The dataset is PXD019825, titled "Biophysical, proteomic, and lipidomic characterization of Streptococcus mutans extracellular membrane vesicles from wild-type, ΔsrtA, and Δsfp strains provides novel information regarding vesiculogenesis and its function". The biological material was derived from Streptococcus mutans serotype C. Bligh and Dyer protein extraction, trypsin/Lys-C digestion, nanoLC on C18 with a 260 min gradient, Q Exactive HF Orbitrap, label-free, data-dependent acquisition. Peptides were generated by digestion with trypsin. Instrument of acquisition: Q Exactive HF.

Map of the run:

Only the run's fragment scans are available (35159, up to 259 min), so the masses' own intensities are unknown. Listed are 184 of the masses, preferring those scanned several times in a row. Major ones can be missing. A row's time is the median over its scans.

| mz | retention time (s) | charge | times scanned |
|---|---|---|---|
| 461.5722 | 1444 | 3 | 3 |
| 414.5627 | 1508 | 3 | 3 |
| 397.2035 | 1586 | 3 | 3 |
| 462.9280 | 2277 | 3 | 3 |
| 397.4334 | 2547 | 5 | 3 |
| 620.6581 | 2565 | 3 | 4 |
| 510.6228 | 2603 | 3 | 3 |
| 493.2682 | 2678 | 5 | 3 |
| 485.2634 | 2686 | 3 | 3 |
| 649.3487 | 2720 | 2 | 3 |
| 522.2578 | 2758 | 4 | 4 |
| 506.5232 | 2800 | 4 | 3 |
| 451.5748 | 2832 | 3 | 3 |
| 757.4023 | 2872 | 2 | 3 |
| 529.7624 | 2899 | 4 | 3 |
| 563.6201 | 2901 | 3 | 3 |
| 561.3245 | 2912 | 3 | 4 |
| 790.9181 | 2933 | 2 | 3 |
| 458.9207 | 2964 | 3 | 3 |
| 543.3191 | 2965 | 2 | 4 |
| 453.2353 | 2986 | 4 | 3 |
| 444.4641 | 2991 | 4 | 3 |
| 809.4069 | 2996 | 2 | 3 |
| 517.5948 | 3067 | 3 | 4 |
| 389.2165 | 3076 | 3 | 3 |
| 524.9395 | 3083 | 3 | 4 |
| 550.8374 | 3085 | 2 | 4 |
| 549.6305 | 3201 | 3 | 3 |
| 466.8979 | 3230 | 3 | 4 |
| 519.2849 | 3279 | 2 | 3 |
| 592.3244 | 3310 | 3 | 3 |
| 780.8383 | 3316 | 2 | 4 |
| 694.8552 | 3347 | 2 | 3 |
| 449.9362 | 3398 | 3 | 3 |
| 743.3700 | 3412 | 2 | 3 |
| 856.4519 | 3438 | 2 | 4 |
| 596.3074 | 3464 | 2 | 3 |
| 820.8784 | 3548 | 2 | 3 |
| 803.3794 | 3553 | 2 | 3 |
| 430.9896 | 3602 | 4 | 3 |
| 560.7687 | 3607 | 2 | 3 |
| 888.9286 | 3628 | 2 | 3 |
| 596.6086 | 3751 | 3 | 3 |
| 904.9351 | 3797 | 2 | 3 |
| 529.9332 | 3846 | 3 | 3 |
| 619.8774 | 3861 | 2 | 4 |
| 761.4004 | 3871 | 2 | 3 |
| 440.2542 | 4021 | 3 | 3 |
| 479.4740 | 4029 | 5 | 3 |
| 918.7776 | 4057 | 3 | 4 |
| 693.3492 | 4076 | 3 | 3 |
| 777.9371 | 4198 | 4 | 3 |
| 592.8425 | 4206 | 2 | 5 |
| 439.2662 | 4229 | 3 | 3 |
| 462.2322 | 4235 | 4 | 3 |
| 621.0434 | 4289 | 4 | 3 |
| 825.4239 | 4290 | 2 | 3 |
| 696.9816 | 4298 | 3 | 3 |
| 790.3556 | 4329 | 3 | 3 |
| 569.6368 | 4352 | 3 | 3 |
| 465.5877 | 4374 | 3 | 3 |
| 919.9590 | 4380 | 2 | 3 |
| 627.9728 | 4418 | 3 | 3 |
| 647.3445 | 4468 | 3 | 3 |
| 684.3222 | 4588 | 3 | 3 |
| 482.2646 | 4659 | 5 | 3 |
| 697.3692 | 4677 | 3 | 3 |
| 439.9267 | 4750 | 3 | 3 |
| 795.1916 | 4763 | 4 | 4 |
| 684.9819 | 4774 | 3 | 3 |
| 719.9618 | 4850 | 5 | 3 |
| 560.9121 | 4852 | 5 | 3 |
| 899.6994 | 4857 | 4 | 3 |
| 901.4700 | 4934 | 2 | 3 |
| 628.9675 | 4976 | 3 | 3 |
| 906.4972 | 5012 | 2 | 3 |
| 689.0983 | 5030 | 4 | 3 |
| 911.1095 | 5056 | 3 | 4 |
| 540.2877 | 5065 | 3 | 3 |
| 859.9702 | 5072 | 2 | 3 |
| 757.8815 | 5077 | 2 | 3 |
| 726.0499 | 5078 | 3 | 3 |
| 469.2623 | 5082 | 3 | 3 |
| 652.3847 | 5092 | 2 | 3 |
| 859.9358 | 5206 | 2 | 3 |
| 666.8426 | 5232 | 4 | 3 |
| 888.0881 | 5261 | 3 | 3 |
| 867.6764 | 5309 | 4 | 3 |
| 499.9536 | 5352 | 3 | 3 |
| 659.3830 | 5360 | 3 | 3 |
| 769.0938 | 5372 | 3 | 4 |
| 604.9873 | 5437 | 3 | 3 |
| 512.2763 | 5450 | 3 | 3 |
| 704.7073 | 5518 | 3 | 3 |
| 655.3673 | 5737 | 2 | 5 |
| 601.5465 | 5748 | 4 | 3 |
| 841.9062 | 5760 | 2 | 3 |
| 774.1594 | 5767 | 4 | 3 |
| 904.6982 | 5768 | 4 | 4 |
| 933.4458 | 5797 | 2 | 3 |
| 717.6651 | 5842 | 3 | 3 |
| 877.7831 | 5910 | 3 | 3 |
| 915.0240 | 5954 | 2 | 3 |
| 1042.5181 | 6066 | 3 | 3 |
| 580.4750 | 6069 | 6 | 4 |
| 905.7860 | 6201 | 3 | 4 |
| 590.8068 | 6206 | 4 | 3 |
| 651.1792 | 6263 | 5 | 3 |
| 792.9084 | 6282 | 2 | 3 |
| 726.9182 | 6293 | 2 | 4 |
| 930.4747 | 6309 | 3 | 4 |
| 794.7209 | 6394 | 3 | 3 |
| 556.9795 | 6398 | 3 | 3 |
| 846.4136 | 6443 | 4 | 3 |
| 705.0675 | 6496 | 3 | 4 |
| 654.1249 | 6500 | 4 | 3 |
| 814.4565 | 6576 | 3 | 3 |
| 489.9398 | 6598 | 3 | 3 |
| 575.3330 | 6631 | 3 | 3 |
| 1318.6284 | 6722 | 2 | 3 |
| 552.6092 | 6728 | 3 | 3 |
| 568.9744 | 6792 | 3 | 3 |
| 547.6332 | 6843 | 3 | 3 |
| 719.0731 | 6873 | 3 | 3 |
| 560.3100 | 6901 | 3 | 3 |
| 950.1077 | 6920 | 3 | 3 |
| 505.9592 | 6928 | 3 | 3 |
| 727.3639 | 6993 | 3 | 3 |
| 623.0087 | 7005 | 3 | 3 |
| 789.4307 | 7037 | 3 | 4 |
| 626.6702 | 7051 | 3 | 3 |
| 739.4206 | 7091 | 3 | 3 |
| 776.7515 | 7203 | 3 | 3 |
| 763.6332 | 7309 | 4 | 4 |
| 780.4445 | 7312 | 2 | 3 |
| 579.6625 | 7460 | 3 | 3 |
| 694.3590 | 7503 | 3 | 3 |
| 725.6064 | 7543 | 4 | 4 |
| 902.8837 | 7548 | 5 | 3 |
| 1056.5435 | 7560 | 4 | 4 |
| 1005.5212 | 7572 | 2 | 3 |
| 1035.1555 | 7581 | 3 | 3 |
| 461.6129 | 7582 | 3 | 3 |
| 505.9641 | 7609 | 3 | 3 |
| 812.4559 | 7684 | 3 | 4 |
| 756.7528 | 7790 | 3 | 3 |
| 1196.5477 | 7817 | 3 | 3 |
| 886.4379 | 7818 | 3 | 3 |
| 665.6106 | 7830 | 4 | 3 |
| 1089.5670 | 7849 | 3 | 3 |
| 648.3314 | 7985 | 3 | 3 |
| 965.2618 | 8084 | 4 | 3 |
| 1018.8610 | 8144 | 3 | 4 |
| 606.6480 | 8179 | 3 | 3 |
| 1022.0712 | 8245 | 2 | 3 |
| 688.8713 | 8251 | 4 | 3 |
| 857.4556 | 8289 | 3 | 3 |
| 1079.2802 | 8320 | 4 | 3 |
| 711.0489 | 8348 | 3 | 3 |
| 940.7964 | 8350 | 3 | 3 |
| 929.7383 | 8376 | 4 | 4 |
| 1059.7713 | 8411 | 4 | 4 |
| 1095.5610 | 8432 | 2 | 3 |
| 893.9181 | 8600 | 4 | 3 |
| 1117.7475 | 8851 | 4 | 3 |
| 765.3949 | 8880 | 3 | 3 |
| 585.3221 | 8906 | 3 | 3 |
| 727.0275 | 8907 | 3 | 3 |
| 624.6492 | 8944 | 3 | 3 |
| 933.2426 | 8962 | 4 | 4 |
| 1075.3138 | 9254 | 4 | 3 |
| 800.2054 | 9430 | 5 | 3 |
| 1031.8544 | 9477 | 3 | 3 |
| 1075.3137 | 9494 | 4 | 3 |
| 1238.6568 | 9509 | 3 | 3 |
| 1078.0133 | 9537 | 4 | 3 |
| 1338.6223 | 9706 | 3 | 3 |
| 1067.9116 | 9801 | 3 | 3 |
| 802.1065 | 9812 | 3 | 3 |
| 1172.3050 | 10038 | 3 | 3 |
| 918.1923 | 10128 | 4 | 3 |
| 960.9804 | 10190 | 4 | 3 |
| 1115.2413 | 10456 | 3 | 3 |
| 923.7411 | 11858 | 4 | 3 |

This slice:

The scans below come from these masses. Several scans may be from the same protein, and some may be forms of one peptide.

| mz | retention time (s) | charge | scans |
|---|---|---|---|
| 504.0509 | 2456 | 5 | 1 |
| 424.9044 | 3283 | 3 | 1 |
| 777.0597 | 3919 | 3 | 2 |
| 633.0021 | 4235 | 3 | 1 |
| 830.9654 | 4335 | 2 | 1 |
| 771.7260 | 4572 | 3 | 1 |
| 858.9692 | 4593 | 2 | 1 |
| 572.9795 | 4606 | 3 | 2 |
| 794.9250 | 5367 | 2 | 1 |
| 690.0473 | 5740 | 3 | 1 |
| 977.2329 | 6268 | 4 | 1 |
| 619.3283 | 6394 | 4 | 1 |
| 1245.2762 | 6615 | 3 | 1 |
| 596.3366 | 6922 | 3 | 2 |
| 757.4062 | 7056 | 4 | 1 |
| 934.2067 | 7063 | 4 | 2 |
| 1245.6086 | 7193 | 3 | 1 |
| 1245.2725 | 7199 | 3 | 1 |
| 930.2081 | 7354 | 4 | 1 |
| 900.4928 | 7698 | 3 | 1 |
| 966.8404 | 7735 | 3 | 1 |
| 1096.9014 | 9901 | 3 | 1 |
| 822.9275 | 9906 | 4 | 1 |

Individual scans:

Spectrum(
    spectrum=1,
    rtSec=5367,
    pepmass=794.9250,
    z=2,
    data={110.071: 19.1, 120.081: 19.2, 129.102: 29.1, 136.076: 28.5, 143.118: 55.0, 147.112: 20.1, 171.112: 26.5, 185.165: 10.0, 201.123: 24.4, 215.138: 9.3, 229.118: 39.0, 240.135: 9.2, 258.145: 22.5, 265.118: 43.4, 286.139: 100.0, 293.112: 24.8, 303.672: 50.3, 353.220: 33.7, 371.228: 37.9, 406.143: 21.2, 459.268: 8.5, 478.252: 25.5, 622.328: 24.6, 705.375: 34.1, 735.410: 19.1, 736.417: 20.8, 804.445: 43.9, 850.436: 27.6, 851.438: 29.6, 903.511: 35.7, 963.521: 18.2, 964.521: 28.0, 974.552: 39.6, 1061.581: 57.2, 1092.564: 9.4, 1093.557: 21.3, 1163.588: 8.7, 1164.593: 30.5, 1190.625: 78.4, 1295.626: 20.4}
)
Fragment annotation:
y1 147.11
y4 478.25
y6 705.38
y7 804.45
y8 903.51
y9 974.55
y10 1061.58
y11 1190.63
b2 229.12
b3 286.14
y1-H2O 129.10
a2 201.12
a3 258.15
GI-CO internal 143.12
GI internal 171.11
LT internal 215.14
Top candidate: LDGIESAVVNLTTEK 0.99
Protein: Copper-exporting P-type ATPase (copA, Q8DVP6)
Probable second peptide in the scan: EYMAEIDIYGLNR (2+, m/z 793.88): b2 293.11, y4 459.27, y5 622.33, y6 735.41, y7 850.44, y8 963.52, y9 1092.56

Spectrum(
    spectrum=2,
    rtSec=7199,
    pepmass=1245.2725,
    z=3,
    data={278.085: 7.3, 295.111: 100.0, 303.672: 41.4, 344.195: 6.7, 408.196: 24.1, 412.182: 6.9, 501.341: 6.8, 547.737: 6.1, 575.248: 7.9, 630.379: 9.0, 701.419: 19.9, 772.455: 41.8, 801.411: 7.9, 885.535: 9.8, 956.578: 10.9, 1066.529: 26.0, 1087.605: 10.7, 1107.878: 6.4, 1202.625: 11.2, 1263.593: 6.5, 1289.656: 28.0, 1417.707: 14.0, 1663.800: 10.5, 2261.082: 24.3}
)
Fragment annotation:
y4 501.34
y5 630.38
y6 701.42
y7 772.46
y8 885.54
y9 956.58
y10 1087.61
y11 1202.63
y12 1289.66
y23 2261.08
y25^2+ 1263.59
y32^2+ 1663.80
b2 295.11
b3 408.20
b3-CH4SO 344.20
PNAE internal 412.18
Top candidate: FM(ox)LPNAEYLIHQPMGGTGGGTQQSDMAIAAEQLLK 0.90
Protein: ATP-dependent Clp protease proteolytic subunit (clpP, Q8DST7)

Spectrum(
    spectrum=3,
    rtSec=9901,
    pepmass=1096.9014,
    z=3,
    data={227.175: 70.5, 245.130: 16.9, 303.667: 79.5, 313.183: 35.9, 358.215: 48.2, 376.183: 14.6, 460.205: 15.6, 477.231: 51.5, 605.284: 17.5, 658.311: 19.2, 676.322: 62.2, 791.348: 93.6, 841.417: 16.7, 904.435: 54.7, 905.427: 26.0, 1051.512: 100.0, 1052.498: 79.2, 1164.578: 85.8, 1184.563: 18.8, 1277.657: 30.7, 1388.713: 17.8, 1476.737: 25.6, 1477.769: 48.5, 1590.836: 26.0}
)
Fragment annotation:
y4 477.23
y5 605.28
y6 676.32
y7 791.35
y8 904.44
y9 1051.51
y10 1164.58
y11 1277.66
b2 227.18
b3 358.22
y4-NH3 460.21
y6-H2O 658.31
y12-NH3 1388.71
IM internal 245.13
IAQ internal 313.18
FLD internal 376.18
Top candidate: IIMLTGPVEDNMANSIIAQLLFLDAQDNTK 0.90
Protein: ATP-dependent Clp protease proteolytic subunit (clpP, Q8DST7)

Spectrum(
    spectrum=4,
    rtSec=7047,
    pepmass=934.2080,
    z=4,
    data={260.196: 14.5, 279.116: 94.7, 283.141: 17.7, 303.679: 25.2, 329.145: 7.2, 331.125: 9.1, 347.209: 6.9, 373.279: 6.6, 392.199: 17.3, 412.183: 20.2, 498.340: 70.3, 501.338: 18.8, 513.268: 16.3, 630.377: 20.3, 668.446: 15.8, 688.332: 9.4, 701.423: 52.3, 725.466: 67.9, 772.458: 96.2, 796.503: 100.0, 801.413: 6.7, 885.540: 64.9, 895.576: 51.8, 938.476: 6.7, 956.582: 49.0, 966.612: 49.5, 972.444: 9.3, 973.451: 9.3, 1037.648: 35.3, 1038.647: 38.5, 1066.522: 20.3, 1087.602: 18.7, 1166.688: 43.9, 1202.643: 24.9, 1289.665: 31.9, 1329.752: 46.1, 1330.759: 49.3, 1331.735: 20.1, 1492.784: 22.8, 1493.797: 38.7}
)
Same neutral mass as scan 2, in a different charge state, but 3 min earlier. A modification may sit on another residue here, which would move the fragments between the two sites. The peaks in common include scan 2's y5, y6, y7, y8, y9, y10, y11 and y12.
Fragment annotation:
y2 260.20
y3 373.28
y4 501.34
y5 630.38
y6 701.42
y7 772.46
y8 885.54
y9 956.58
y10 1087.60
y11 1202.64
y12 1289.67
b2 279.12
b3 392.20
PNA internal 283.14
AEQ internal 329.15
QSD internal 331.13
PNAE internal 412.18
PNAEYL internal 688.33
Top candidate: FMLPNAEYLIHQPM(ox)GGTGGGTQQSDMAIAAEQLLK 0.90
Protein: ATP-dependent Clp protease proteolytic subunit (clpP, Q8DST7)
Probable second peptide in the scan: GVAFYYEAAVAGGIPILR (2+, m/z 934.01): y4 498.34, y6 668.45, y7 725.47, y8 796.50, y9 895.58, y10 966.61, b9 972.44, y11 1037.65, y12 1166.69, y13 1329.75

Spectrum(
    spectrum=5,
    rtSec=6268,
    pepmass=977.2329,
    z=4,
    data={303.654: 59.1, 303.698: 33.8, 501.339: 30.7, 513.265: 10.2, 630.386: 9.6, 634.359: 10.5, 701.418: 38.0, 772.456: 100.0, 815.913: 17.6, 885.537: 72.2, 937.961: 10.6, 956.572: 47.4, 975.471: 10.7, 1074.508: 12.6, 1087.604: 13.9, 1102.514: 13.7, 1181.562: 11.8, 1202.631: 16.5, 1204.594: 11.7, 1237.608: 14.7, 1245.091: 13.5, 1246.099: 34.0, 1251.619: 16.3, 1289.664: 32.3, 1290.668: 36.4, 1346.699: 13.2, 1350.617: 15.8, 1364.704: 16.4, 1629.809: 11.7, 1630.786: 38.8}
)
Relative to scan 4, the neutral mass is about 172.10 Da heavier. Recurring here: that scan's y5, y6, y7, y8, y9, y10, y11 and y12.
Fragment annotation:
y4 501.34
y5 630.39
y6 701.42
y7 772.46
y8 885.54
y9 956.57
y10 1087.60
y11 1202.63
y12 1289.66
b8 975.47
b10 1251.62
b11 1364.70
b13 1629.81
b23^2+ 1245.09
b11-H2O 1346.70
y12 13C 1290.67
Top candidate: RFM(ox)LPNAEYLIHQPM(ox)GGTGGGTQQSDMAIAAEQLLK 0.90
Protein: ATP-dependent Clp protease proteolytic subunit (clpP, Q8DST7)

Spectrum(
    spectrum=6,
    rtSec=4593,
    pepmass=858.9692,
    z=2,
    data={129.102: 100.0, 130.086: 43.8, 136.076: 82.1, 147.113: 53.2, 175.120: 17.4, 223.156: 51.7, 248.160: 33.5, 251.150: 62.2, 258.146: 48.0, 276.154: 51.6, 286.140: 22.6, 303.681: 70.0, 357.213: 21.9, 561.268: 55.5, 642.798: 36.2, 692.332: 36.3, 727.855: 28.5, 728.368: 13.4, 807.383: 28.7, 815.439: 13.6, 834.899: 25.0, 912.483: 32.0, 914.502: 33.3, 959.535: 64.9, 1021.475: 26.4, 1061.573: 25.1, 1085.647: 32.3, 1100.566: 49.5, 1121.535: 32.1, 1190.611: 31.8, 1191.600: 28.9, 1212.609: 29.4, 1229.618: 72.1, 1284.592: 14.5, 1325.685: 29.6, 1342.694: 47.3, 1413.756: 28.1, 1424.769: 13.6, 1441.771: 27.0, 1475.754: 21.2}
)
Relative to scan 1, this peptide measures about 128.09 Da heavier. Recurring here: scan 1's y1, y10 and y11. Shifted by that mass: scan 1's b2 to 357.21 (b3 here).
Fragment annotation:
y1 147.11
y2 276.15
y10 1061.57
y11 1190.61
y14 1475.75
b3 357.21
b14 1441.77
y1-H2O 129.10
y1-NH3 130.09
y2-H2O 258.15
b14-NH3 1424.77
LDG internal 286.14
Top candidate: KLDGIESAVVNLTTEK 0.90
Protein: Copper-exporting P-type ATPase (copA, Q8DVP6)
Probable second peptide in the scan: RVLVMESVADELVEK (2+, m/z 858.96): b7 815.44, b10 1100.57, b11 1229.62, b12 1342.69

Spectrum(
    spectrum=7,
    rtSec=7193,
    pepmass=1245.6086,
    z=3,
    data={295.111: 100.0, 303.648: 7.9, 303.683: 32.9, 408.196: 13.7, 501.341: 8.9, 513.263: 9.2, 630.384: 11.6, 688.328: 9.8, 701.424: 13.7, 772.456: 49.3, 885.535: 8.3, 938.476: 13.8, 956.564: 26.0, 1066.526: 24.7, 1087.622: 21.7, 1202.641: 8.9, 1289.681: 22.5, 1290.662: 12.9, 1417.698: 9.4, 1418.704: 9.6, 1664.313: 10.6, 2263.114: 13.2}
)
Fragment annotation:
y4 501.34
y5 630.38
y6 701.42
y7 772.46
y8 885.54
y9 956.56
y10 1087.62
y11 1202.64
y12 1289.68
b2 295.11
b3 408.20
PNAEYL internal 688.33
Top candidate: FM(ox)LPNAEYLIHQPMGGTGGGTQQSDMAIAAEQLLK with an M+1 precursor 0.70; alternatively FM(ox)LPN(deam)AEYLIHQPMGGTGGGTQQSDMAIAAEQLLK 0.10; alternatively FM(ox)LPNAEYLIHQPMGGTGGGTQQ(deam)SDMAIAAEQLLK 0.05; alternatively another sequence or form 0.15
Protein: ATP-dependent Clp protease proteolytic subunit (clpP, Q8DST7)

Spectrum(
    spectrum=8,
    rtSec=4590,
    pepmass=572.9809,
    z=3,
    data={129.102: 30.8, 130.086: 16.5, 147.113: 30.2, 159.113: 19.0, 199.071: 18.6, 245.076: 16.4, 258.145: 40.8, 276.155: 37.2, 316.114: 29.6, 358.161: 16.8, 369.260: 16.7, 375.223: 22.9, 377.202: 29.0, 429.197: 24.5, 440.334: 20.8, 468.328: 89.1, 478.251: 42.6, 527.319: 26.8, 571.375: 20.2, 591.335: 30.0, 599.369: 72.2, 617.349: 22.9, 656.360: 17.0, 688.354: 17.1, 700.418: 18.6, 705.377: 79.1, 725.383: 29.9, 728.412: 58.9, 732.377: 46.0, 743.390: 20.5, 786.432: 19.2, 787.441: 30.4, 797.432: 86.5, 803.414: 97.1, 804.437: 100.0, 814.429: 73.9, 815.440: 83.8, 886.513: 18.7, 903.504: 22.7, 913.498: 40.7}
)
Against scan 1, the neutral mass is about 128.09 Da heavier. Recurring here: that scan's y1, y4 and y6.
Fragment annotation:
y1 147.11
y2 276.16
y3 377.20
y4 478.25
y5 591.34
y6 705.38
b5 527.32
b6 656.36
b7 743.39
b8 814.43
b9 913.50
y1-H2O 129.10
y1-NH3 130.09
y2-H2O 258.15
y6-NH3 688.35
y7-H2O 786.43
b7-H2O 725.38
Top candidate: KLDGIESAVVNLTTEK 0.90
Protein: Copper-exporting P-type ATPase (copA, Q8DVP6)
Probable second peptide in the scan: RVLVMESVADELVEK (3+, m/z 572.97): b3 369.26, y3 375.22, b4 468.33, b5 599.37, y5 617.35, b6 728.41, y6 732.38, y7 803.41, b7 815.44

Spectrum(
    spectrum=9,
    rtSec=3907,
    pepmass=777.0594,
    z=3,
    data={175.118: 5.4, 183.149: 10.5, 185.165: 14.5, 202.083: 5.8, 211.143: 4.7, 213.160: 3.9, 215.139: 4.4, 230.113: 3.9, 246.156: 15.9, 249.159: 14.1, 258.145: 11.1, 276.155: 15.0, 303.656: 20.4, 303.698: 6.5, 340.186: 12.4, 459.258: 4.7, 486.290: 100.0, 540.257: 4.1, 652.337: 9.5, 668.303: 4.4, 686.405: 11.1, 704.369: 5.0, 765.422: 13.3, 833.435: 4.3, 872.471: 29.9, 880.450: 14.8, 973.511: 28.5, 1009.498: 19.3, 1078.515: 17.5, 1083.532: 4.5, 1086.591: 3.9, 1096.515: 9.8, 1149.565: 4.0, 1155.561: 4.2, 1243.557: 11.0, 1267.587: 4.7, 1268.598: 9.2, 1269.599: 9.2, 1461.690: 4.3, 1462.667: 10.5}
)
Fragment annotation:
y2 276.16
y4 486.29
y6 686.41
y8 872.47
y9 973.51
y10 1086.59
b2 213.16
b7 652.34
b8 765.42
b9 880.45
b10 1009.50
b11 1096.52
b12 1243.56
y2-H2O 258.15
b11-H2O 1078.52
a2 185.17
IP-CO internal 183.15
IP internal 211.14
LT internal 215.14
PIE internal 340.19
Top candidate: VLSGHSAIDESM(ox)LTGESIPIEK 0.99
Protein: Copper-exporting P-type ATPase (copA, Q8DVP6)

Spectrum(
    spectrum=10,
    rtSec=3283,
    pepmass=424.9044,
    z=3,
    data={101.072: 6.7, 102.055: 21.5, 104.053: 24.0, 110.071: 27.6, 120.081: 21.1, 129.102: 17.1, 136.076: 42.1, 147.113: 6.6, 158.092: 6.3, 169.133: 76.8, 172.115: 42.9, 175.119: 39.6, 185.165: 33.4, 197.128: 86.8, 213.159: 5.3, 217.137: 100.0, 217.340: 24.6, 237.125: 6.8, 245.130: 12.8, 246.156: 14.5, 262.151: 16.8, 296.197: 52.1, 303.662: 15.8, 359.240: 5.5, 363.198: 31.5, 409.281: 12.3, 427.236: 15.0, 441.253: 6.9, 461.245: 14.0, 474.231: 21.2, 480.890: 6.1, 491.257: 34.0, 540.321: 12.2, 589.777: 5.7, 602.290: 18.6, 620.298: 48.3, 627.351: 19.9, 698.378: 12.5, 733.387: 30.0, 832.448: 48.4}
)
Fragment annotation:
y1 175.12
y2 262.15
y3 363.20
y4 491.26
y5 620.30
y6 733.39
y7 832.45
b2 245.13
b4 441.25
b5 540.32
y1-NH3 158.09
y4-NH3 474.23
y4-H2O^2+ 237.13
y5-H2O 602.29
a2 217.14
PV-CO internal 169.13
VI-CO internal 185.17
PV internal 197.13
VI internal 213.16
PVV internal 296.20
IPVV internal 409.28
immonium Q 101.07
immonium E 102.06
immonium M 104.05
Top candidate: MIPVVIEQTSR 0.99
Protein: ATP-dependent Clp protease proteolytic subunit (clpP, Q8DST7)

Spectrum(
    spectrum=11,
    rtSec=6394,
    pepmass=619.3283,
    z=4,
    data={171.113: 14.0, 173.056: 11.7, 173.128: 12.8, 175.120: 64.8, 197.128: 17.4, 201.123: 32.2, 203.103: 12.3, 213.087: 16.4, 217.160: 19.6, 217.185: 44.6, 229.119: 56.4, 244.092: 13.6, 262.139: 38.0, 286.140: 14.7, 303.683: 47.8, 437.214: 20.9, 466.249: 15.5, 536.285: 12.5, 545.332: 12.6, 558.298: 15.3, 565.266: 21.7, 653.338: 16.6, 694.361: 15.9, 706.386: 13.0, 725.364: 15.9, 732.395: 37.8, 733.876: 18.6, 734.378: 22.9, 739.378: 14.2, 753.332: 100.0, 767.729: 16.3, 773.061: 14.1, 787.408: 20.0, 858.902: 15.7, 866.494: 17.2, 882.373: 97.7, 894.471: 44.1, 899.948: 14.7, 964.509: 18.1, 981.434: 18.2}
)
Fragment annotation: none made
Top candidate: none found

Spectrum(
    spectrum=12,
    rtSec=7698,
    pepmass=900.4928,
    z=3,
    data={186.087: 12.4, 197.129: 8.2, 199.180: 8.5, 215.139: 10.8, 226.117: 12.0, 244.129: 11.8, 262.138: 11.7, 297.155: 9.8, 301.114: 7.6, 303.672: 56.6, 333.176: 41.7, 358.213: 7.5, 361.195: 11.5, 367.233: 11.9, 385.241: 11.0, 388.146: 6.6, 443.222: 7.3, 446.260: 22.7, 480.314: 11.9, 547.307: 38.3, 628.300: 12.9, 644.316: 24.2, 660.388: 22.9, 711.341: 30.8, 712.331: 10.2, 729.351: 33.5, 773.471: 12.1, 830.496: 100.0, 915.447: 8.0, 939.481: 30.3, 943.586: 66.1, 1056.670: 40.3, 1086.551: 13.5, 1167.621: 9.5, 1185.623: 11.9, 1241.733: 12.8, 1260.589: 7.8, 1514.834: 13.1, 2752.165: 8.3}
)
Fragment annotation:
y2 262.14
y3 333.18
y4 446.26
y5 547.31
y6 660.39
y7 773.47
y8 830.50
y9 943.59
y10 1056.67
y12 1241.73
y15 1514.83
b3 244.13
b5 443.22
b7 628.30
b8 729.35
b10 939.48
b11 1086.55
b12 1185.62
b3-H2O 226.12
b4-H2O 297.16
b8-H2O 711.34
b8-NH3 712.33
b12-H2O 1167.62
QG internal 186.09
IT-H2O internal 197.13
IT internal 215.14
DGQ internal 301.11
PIF internal 358.21
GLIT internal 385.24
SDGQ internal 388.15
Top candidate: AATAQGQTPIFVASDGQLLGLITIADK 0.99
Protein: Copper-exporting P-type ATPase (copA, Q8DVP6)

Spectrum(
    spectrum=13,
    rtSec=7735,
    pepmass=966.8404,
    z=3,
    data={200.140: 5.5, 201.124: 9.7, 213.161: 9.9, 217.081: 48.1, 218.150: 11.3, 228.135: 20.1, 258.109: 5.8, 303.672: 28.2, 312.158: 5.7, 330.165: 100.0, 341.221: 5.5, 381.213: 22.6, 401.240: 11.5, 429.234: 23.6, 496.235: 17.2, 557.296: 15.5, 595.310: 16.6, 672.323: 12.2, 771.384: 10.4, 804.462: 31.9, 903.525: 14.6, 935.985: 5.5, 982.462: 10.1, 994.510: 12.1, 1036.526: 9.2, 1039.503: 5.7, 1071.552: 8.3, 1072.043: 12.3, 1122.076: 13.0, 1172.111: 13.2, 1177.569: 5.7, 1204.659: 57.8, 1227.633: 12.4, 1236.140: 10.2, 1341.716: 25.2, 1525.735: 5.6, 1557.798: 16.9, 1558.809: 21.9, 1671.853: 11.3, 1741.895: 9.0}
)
Fragment annotation:
y2 218.15
y3 381.21
y4 496.24
y5 595.31
y9 994.51
y11 1204.66
y16 1741.90
y17^2+ 935.99
y20^2+ 1071.55
y21^2+ 1122.08
b2 217.08
b3 330.17
b4 429.23
b5 557.30
b13 1341.72
b15 1557.80
y2-H2O 200.14
y2-NH3 201.12
b3-H2O 312.16
a4 401.24
LV internal 213.16
VQ internal 228.14
b15 13C 1558.81
Top candidate: TDLVQVTASLEALSEHPLSQAIVDYAK 0.99
Protein: Copper-exporting P-type ATPase (copA, Q8DVP6)

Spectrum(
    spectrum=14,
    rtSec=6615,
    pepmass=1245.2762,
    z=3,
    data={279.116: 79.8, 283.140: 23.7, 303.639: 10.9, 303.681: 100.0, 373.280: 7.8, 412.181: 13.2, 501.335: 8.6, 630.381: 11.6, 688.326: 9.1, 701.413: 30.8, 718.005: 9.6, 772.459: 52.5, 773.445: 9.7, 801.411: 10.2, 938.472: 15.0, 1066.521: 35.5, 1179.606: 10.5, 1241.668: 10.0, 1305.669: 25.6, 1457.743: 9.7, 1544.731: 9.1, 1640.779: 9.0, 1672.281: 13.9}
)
Same neutral mass as scan 4, in a different charge state, but 7 min earlier. A modification may sit on another residue here, which would move the fragments between the two sites. The peaks in common include that scan's b2, y3, y4, y5, y6 and y7.
Fragment annotation:
y3 373.28
y4 501.34
y5 630.38
y6 701.41
y7 772.46
y12 1305.67
b2 279.12
b12 1457.74
y12-CH4SO 1241.67
b32-H2O^2+ 1672.28
PNA internal 283.14
PNAE internal 412.18
PNAEYL internal 688.33
Top candidate: FMLPNAEYLIHQPMGGTGGGTQQSDM(ox)AIAAEQLLK 0.60; alternatively another sequence or form 0.40
Protein: ATP-dependent Clp protease proteolytic subunit (clpP, Q8DST7), if the peptide is right

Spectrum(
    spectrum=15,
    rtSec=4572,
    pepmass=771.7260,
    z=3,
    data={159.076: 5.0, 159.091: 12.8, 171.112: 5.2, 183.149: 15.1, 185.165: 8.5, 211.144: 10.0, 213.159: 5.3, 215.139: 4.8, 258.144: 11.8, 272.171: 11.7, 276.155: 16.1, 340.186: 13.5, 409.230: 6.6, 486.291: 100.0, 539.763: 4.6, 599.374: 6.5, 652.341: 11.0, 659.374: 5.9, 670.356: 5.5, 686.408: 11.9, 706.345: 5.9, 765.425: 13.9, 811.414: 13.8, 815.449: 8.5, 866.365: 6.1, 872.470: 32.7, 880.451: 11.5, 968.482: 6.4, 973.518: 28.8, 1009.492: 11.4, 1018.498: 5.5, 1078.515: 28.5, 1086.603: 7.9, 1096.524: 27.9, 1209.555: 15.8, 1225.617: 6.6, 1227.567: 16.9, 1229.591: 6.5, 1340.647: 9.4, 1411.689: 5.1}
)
Against scan 9, this peptide measures about 16.00 Da lighter. Shared peaks include scan 9's b10, b11, y2, y4, y6, y8, y9 and y10. Shifted by that mass: that scan's b12 to 1227.57.
Fragment annotation:
y2 276.16
y4 486.29
y5 599.37
y6 686.41
y7 815.45
y8 872.47
y9 973.52
y10 1086.60
b2 213.16
b7 652.34
b8 765.43
b9 880.45
b10 1009.49
b11 1096.52
b12 1227.57
b13 1340.65
y2-H2O 258.14
b11-H2O 1078.52
b11-H2O^2+ 539.76
b12-H2O 1209.56
a2 185.17
SA internal 159.08
IP-CO internal 183.15
IP internal 211.14
LT internal 215.14
PIE internal 340.19
Top candidate: VLSGHSAIDESMLTGESIPIEK 0.99
Protein: Copper-exporting P-type ATPase (copA, Q8DVP6)

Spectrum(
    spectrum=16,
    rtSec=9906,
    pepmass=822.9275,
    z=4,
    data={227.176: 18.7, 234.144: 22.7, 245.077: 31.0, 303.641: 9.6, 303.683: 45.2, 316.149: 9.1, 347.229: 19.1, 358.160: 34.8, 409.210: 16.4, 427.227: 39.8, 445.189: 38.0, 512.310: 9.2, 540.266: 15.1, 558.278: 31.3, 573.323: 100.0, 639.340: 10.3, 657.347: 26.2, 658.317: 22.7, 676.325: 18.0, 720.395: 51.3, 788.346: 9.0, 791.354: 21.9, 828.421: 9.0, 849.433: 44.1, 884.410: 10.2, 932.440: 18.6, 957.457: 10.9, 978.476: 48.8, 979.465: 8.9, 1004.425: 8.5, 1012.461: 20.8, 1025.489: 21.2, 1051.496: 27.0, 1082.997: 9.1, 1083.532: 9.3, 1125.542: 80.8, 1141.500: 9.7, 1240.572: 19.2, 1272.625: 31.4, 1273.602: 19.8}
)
Same neutral mass as scan 3, in a different charge state and at about the same time. Recurring here: scan 3's b2, y6, y7 and y9.
Fragment annotation:
y6 676.33
y7 791.35
y9 1051.50
y11^2+ 639.34
b2 227.18
y6-H2O 658.32
Top candidate: IIMLTGPVEDNMANSIIAQLLFLDAQDNTK 0.60; alternatively another sequence or form 0.40
Protein: ATP-dependent Clp protease proteolytic subunit (clpP, Q8DST7), if the peptide is right
Probable second peptide in the scan: SIDEIVPLTDLFFEEFPELSK (3+, m/z 823.43): y2 234.14, b3 316.15, y3 347.23, b4 445.19, b5 558.28, y5 573.32, b6 657.35, y6 720.40, y7 849.43, y8 978.48, y9 1125.54

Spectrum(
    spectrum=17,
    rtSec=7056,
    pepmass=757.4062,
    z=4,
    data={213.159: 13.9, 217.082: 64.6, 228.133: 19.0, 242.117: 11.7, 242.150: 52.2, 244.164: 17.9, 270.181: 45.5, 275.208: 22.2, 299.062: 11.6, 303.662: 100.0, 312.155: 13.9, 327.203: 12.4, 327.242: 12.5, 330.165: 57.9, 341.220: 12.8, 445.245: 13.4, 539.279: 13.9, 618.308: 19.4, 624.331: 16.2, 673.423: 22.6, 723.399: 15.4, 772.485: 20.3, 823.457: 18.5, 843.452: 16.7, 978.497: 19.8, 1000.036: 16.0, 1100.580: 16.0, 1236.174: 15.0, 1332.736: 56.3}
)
Against scan 13, the neutral mass is about 128.10 Da heavier. Shared peaks include that scan's b2 and b3. Moved by the same mass, divided by the ion's charge: that scan's y4 to 624.33 (y5 here), y5 to 723.40 (y6 here), y11 to 1332.74 (y12 here), y17^2+ to 1000.04 (y18^2+ here).
Fragment annotation:
y2 275.21
y5 624.33
y6 723.40
y12 1332.74
y15^2+ 843.45
y18^2+ 1000.04
b2 217.08
b3 330.17
y5-H2O^2+ 303.66
b3-H2O 312.16
b5-H2O 539.28
LV internal 213.16
VQ internal 228.13
VQV internal 327.20
LVQ internal 341.22
Top candidate: TDLVQVTASLEALSEHPLSQAIVDYAKK 0.90
Protein: Copper-exporting P-type ATPase (copA, Q8DVP6)

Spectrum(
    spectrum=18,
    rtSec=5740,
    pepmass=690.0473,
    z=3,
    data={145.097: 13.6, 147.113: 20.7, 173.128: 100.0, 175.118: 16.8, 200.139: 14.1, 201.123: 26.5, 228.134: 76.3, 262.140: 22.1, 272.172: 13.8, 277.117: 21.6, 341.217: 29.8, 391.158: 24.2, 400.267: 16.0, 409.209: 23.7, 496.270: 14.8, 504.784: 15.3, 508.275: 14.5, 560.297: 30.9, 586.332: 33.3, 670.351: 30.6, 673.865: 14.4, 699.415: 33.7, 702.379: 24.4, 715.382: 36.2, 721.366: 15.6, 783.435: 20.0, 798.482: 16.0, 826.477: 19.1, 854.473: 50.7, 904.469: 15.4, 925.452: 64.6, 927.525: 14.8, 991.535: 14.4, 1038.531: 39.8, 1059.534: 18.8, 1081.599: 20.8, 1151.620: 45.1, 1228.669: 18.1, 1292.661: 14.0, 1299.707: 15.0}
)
Fragment annotation:
y1 147.11
y2 262.14
y3 409.21
y4 508.28
b6 670.35
b7 783.44
b8 854.47
b9 991.54
b9^2+ 496.27
b10^2+ 560.30
b12^2+ 673.87
b13-H2O^2+ 715.38
a8 826.48
Top candidate: RGDVLELAHQINTIVFDK 0.99
Protein: Copper-exporting P-type ATPase (copA, Q8DVP6)
Probable second peptide in the scan: TVFENIAFAM(ox)EVIGEKPR (3+, m/z 689.69): y1 175.12, b2 201.12, y2 272.17, y3 400.27, y5 586.33, y6 699.42, y7 798.48, y8 927.53, y11 1292.66

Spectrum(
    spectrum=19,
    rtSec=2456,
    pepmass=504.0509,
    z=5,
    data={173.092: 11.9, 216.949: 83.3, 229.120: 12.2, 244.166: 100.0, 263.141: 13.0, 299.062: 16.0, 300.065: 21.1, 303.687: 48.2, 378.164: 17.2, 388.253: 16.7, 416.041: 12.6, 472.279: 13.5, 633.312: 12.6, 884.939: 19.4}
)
Fragment annotation:
y4 388.25
y15^2+ 884.94
b2 263.14
b3 378.16
Top candidate: VYDPTTAESQEDREEHKLAGIK 0.60; alternatively another sequence or form 0.40
Protein: Copper-exporting P-type ATPase (copA, Q8DVP6), if the peptide is right

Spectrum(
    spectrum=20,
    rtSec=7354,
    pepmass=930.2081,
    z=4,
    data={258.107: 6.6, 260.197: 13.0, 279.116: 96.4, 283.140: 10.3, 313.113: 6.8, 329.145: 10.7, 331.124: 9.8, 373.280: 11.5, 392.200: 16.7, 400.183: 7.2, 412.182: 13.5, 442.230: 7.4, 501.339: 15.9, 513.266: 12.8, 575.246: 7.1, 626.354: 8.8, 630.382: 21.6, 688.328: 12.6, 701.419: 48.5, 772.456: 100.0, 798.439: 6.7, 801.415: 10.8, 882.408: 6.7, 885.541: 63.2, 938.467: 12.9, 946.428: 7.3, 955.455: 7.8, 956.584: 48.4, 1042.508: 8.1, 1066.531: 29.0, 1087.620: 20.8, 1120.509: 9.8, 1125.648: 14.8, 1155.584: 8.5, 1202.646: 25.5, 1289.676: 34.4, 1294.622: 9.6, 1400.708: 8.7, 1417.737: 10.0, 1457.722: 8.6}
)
Compared with scan 2, this peptide measures about 15.99 Da lighter. Shared peaks include scan 2's y5, y6, y7, y8, y9, y10, y11 and y12. Moved by the same mass: that scan's b2 to 279.12, b3 to 392.20.
Fragment annotation:
y2 260.20
y3 373.28
y4 501.34
y5 630.38
y6 701.42
y7 772.46
y8 885.54
y9 956.58
y10 1087.62
y11 1202.65
y12 1289.68
y13 1417.74
b2 279.12
b3 392.20
b12 1457.72
y13-NH3 1400.71
EQ internal 258.11
PNA internal 283.14
QSD-H2O internal 313.11
AEQ internal 329.15
QSD internal 331.12
AAEQ internal 400.18
PNAE internal 412.18
AEQL internal 442.23
PNAEY internal 575.25
PNAEYL internal 688.33
Top candidate: FMLPNAEYLIHQPMGGTGGGTQQSDMAIAAEQLLK 0.90
Protein: ATP-dependent Clp protease proteolytic subunit (clpP, Q8DST7)

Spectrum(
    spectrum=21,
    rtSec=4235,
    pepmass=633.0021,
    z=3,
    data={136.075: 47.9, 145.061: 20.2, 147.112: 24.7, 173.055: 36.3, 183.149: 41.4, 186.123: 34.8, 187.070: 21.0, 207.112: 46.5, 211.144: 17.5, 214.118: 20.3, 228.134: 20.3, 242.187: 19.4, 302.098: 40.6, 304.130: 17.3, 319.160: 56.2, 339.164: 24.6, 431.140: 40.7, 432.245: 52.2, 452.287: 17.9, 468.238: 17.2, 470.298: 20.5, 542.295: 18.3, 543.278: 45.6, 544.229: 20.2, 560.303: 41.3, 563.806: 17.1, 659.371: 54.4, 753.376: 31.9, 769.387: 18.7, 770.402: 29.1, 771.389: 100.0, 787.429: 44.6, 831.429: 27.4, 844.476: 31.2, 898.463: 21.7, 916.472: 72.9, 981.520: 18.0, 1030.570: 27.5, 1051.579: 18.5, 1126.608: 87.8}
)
Fragment annotation:
y1 147.11
y3 319.16
y4 432.25
y5 560.30
y6 659.37
y7 787.43
y8 916.47
y10 1126.61
y10^2+ 563.81
b2 173.06
b3 302.10
b4 431.14
b5 544.23
b7 771.39
b9 981.52
y5-H2O 542.30
y5-NH3 543.28
y7-NH3 770.40
y8-H2O 898.46
b7-H2O 753.38
a2 145.06
PI-CO internal 183.15
GE internal 187.07
PI internal 211.14
QV internal 228.13
IK internal 242.19
EIKV internal 470.30
Top candidate: DGEEIKVPIEQVQIGDK 0.99
Protein: Copper-exporting P-type ATPase (copA, Q8DVP6)

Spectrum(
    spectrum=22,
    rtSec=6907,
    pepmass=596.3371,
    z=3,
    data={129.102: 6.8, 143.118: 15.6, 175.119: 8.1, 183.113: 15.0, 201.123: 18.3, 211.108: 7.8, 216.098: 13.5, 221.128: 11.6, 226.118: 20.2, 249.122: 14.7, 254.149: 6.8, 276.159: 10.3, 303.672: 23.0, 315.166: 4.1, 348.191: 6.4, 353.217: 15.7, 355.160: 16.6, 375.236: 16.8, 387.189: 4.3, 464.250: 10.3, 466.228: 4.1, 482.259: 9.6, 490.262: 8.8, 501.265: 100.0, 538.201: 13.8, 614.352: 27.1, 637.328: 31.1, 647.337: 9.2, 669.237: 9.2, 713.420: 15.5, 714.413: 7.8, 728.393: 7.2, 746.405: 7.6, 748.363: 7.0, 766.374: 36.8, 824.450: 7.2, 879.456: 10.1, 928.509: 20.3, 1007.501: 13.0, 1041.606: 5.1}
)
Fragment annotation:
y2 276.16
y4 501.27
y5 614.35
y6 713.42
y8 928.51
y9 1041.61
b6 647.34
b7 746.41
y1-H2O 129.10
y3-NH3 387.19
y7-NH3 824.45
b2-H2O 211.11
b5-H2O 482.26
b7-H2O 728.39
a2 201.12
SQ internal 216.10
TF-CO internal 221.13
PQ internal 226.12
TF internal 249.12
SQV internal 315.17
TFV internal 348.19
PQE internal 355.16
Top candidate: EVGITFVISQVLPQEK 0.90
Protein: Copper-exporting P-type ATPase (copA, Q8DVP6)
Probable second peptide in the scan: M(ox)FQDMIGAIEFDVTR (3+, m/z 596.95): y1 175.12, y3 375.24, y4 490.26, y5 637.33, b5 669.24, y6 766.37, y7 879.46

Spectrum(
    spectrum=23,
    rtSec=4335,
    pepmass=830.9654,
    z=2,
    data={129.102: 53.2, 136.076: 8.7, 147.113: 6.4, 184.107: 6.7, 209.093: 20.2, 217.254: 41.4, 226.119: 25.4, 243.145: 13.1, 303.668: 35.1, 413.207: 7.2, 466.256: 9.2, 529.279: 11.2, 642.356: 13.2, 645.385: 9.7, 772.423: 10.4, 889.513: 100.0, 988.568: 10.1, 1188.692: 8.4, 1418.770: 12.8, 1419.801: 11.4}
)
Fragment annotation:
y1 147.11
y6 645.39
y8 889.51
y9 988.57
y11 1188.69
y13 1418.77
b2 243.15
b7 772.42
y1-H2O 129.10
b2-NH3 226.12
PFGLN internal 529.28
PFGLNI internal 642.36
Top candidate: NKTESLVPFGLNITK 0.90
Protein: Glycerol-3-phosphate acyltransferase (plsY, P59255)

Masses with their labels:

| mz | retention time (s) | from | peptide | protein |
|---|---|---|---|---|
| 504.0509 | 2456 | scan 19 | VYDPTTAESQEDREEHKLAGIK (uncertain) | copA, if the peptide is right |
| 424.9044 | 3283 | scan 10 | MIPVVIEQTSR | clpP |
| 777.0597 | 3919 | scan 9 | VLSGHSAIDESM(ox)LTGESIPIEK | copA |
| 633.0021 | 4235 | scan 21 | DGEEIKVPIEQVQIGDK | copA |
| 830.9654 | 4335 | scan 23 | NKTESLVPFGLNITK | plsY |
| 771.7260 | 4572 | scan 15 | VLSGHSAIDESMLTGESIPIEK | copA |
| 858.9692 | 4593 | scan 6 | KLDGIESAVVNLTTEK | copA |
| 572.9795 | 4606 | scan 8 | KLDGIESAVVNLTTEK | copA |
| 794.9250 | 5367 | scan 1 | LDGIESAVVNLTTEK | copA |
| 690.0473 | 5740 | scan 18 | RGDVLELAHQINTIVFDK | copA |
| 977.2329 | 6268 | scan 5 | RFM(ox)LPNAEYLIHQPM(ox)GGTGGGTQQSDMAIAAEQLLK | clpP |
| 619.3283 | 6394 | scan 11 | unlabelled | - |
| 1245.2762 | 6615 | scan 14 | FMLPNAEYLIHQPMGGTGGGTQQSDM(ox)AIAAEQLLK (uncertain) | clpP, if the peptide is right |
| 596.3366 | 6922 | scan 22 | EVGITFVISQVLPQEK | copA |
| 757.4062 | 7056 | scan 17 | TDLVQVTASLEALSEHPLSQAIVDYAKK | copA |
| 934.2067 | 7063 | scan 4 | FMLPNAEYLIHQPM(ox)GGTGGGTQQSDMAIAAEQLLK | clpP |
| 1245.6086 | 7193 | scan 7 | FM(ox)LPNAEYLIHQPMGGTGGGTQQSDMAIAAEQLLK with an M+1 precursor (uncertain) | clpP |
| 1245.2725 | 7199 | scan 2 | FM(ox)LPNAEYLIHQPMGGTGGGTQQSDMAIAAEQLLK | clpP |
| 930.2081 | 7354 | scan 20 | FMLPNAEYLIHQPMGGTGGGTQQSDMAIAAEQLLK | clpP |
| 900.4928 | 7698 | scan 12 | AATAQGQTPIFVASDGQLLGLITIADK | copA |
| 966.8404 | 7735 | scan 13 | TDLVQVTASLEALSEHPLSQAIVDYAK | copA |
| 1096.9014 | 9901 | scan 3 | IIMLTGPVEDNMANSIIAQLLFLDAQDNTK | clpP |
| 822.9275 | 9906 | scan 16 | IIMLTGPVEDNMANSIIAQLLFLDAQDNTK (uncertain) | clpP, if the peptide is right |

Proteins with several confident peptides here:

- Scans 1, 6, 8, 9, 12, 13, 15, 17, 18, 21 and 22: 9 peptides of Copper-exporting P-type ATPase (copA, Q8DVP6). These scans cover residues 26-41, 241-257, 272-293, 417-434, 455-482, 534-560 and 596-611 of its 742 residues. Scan 19 may belong here too.
- Scans 2, 3, 4, 5, 7, 10 and 20: 4 peptides of ATP-dependent Clp protease proteolytic subunit (clpP, Q8DST7). These scans cover residues 1-11, 27-56 and 110-145 of its 196 residues. Scans 14 and 16 may belong here too.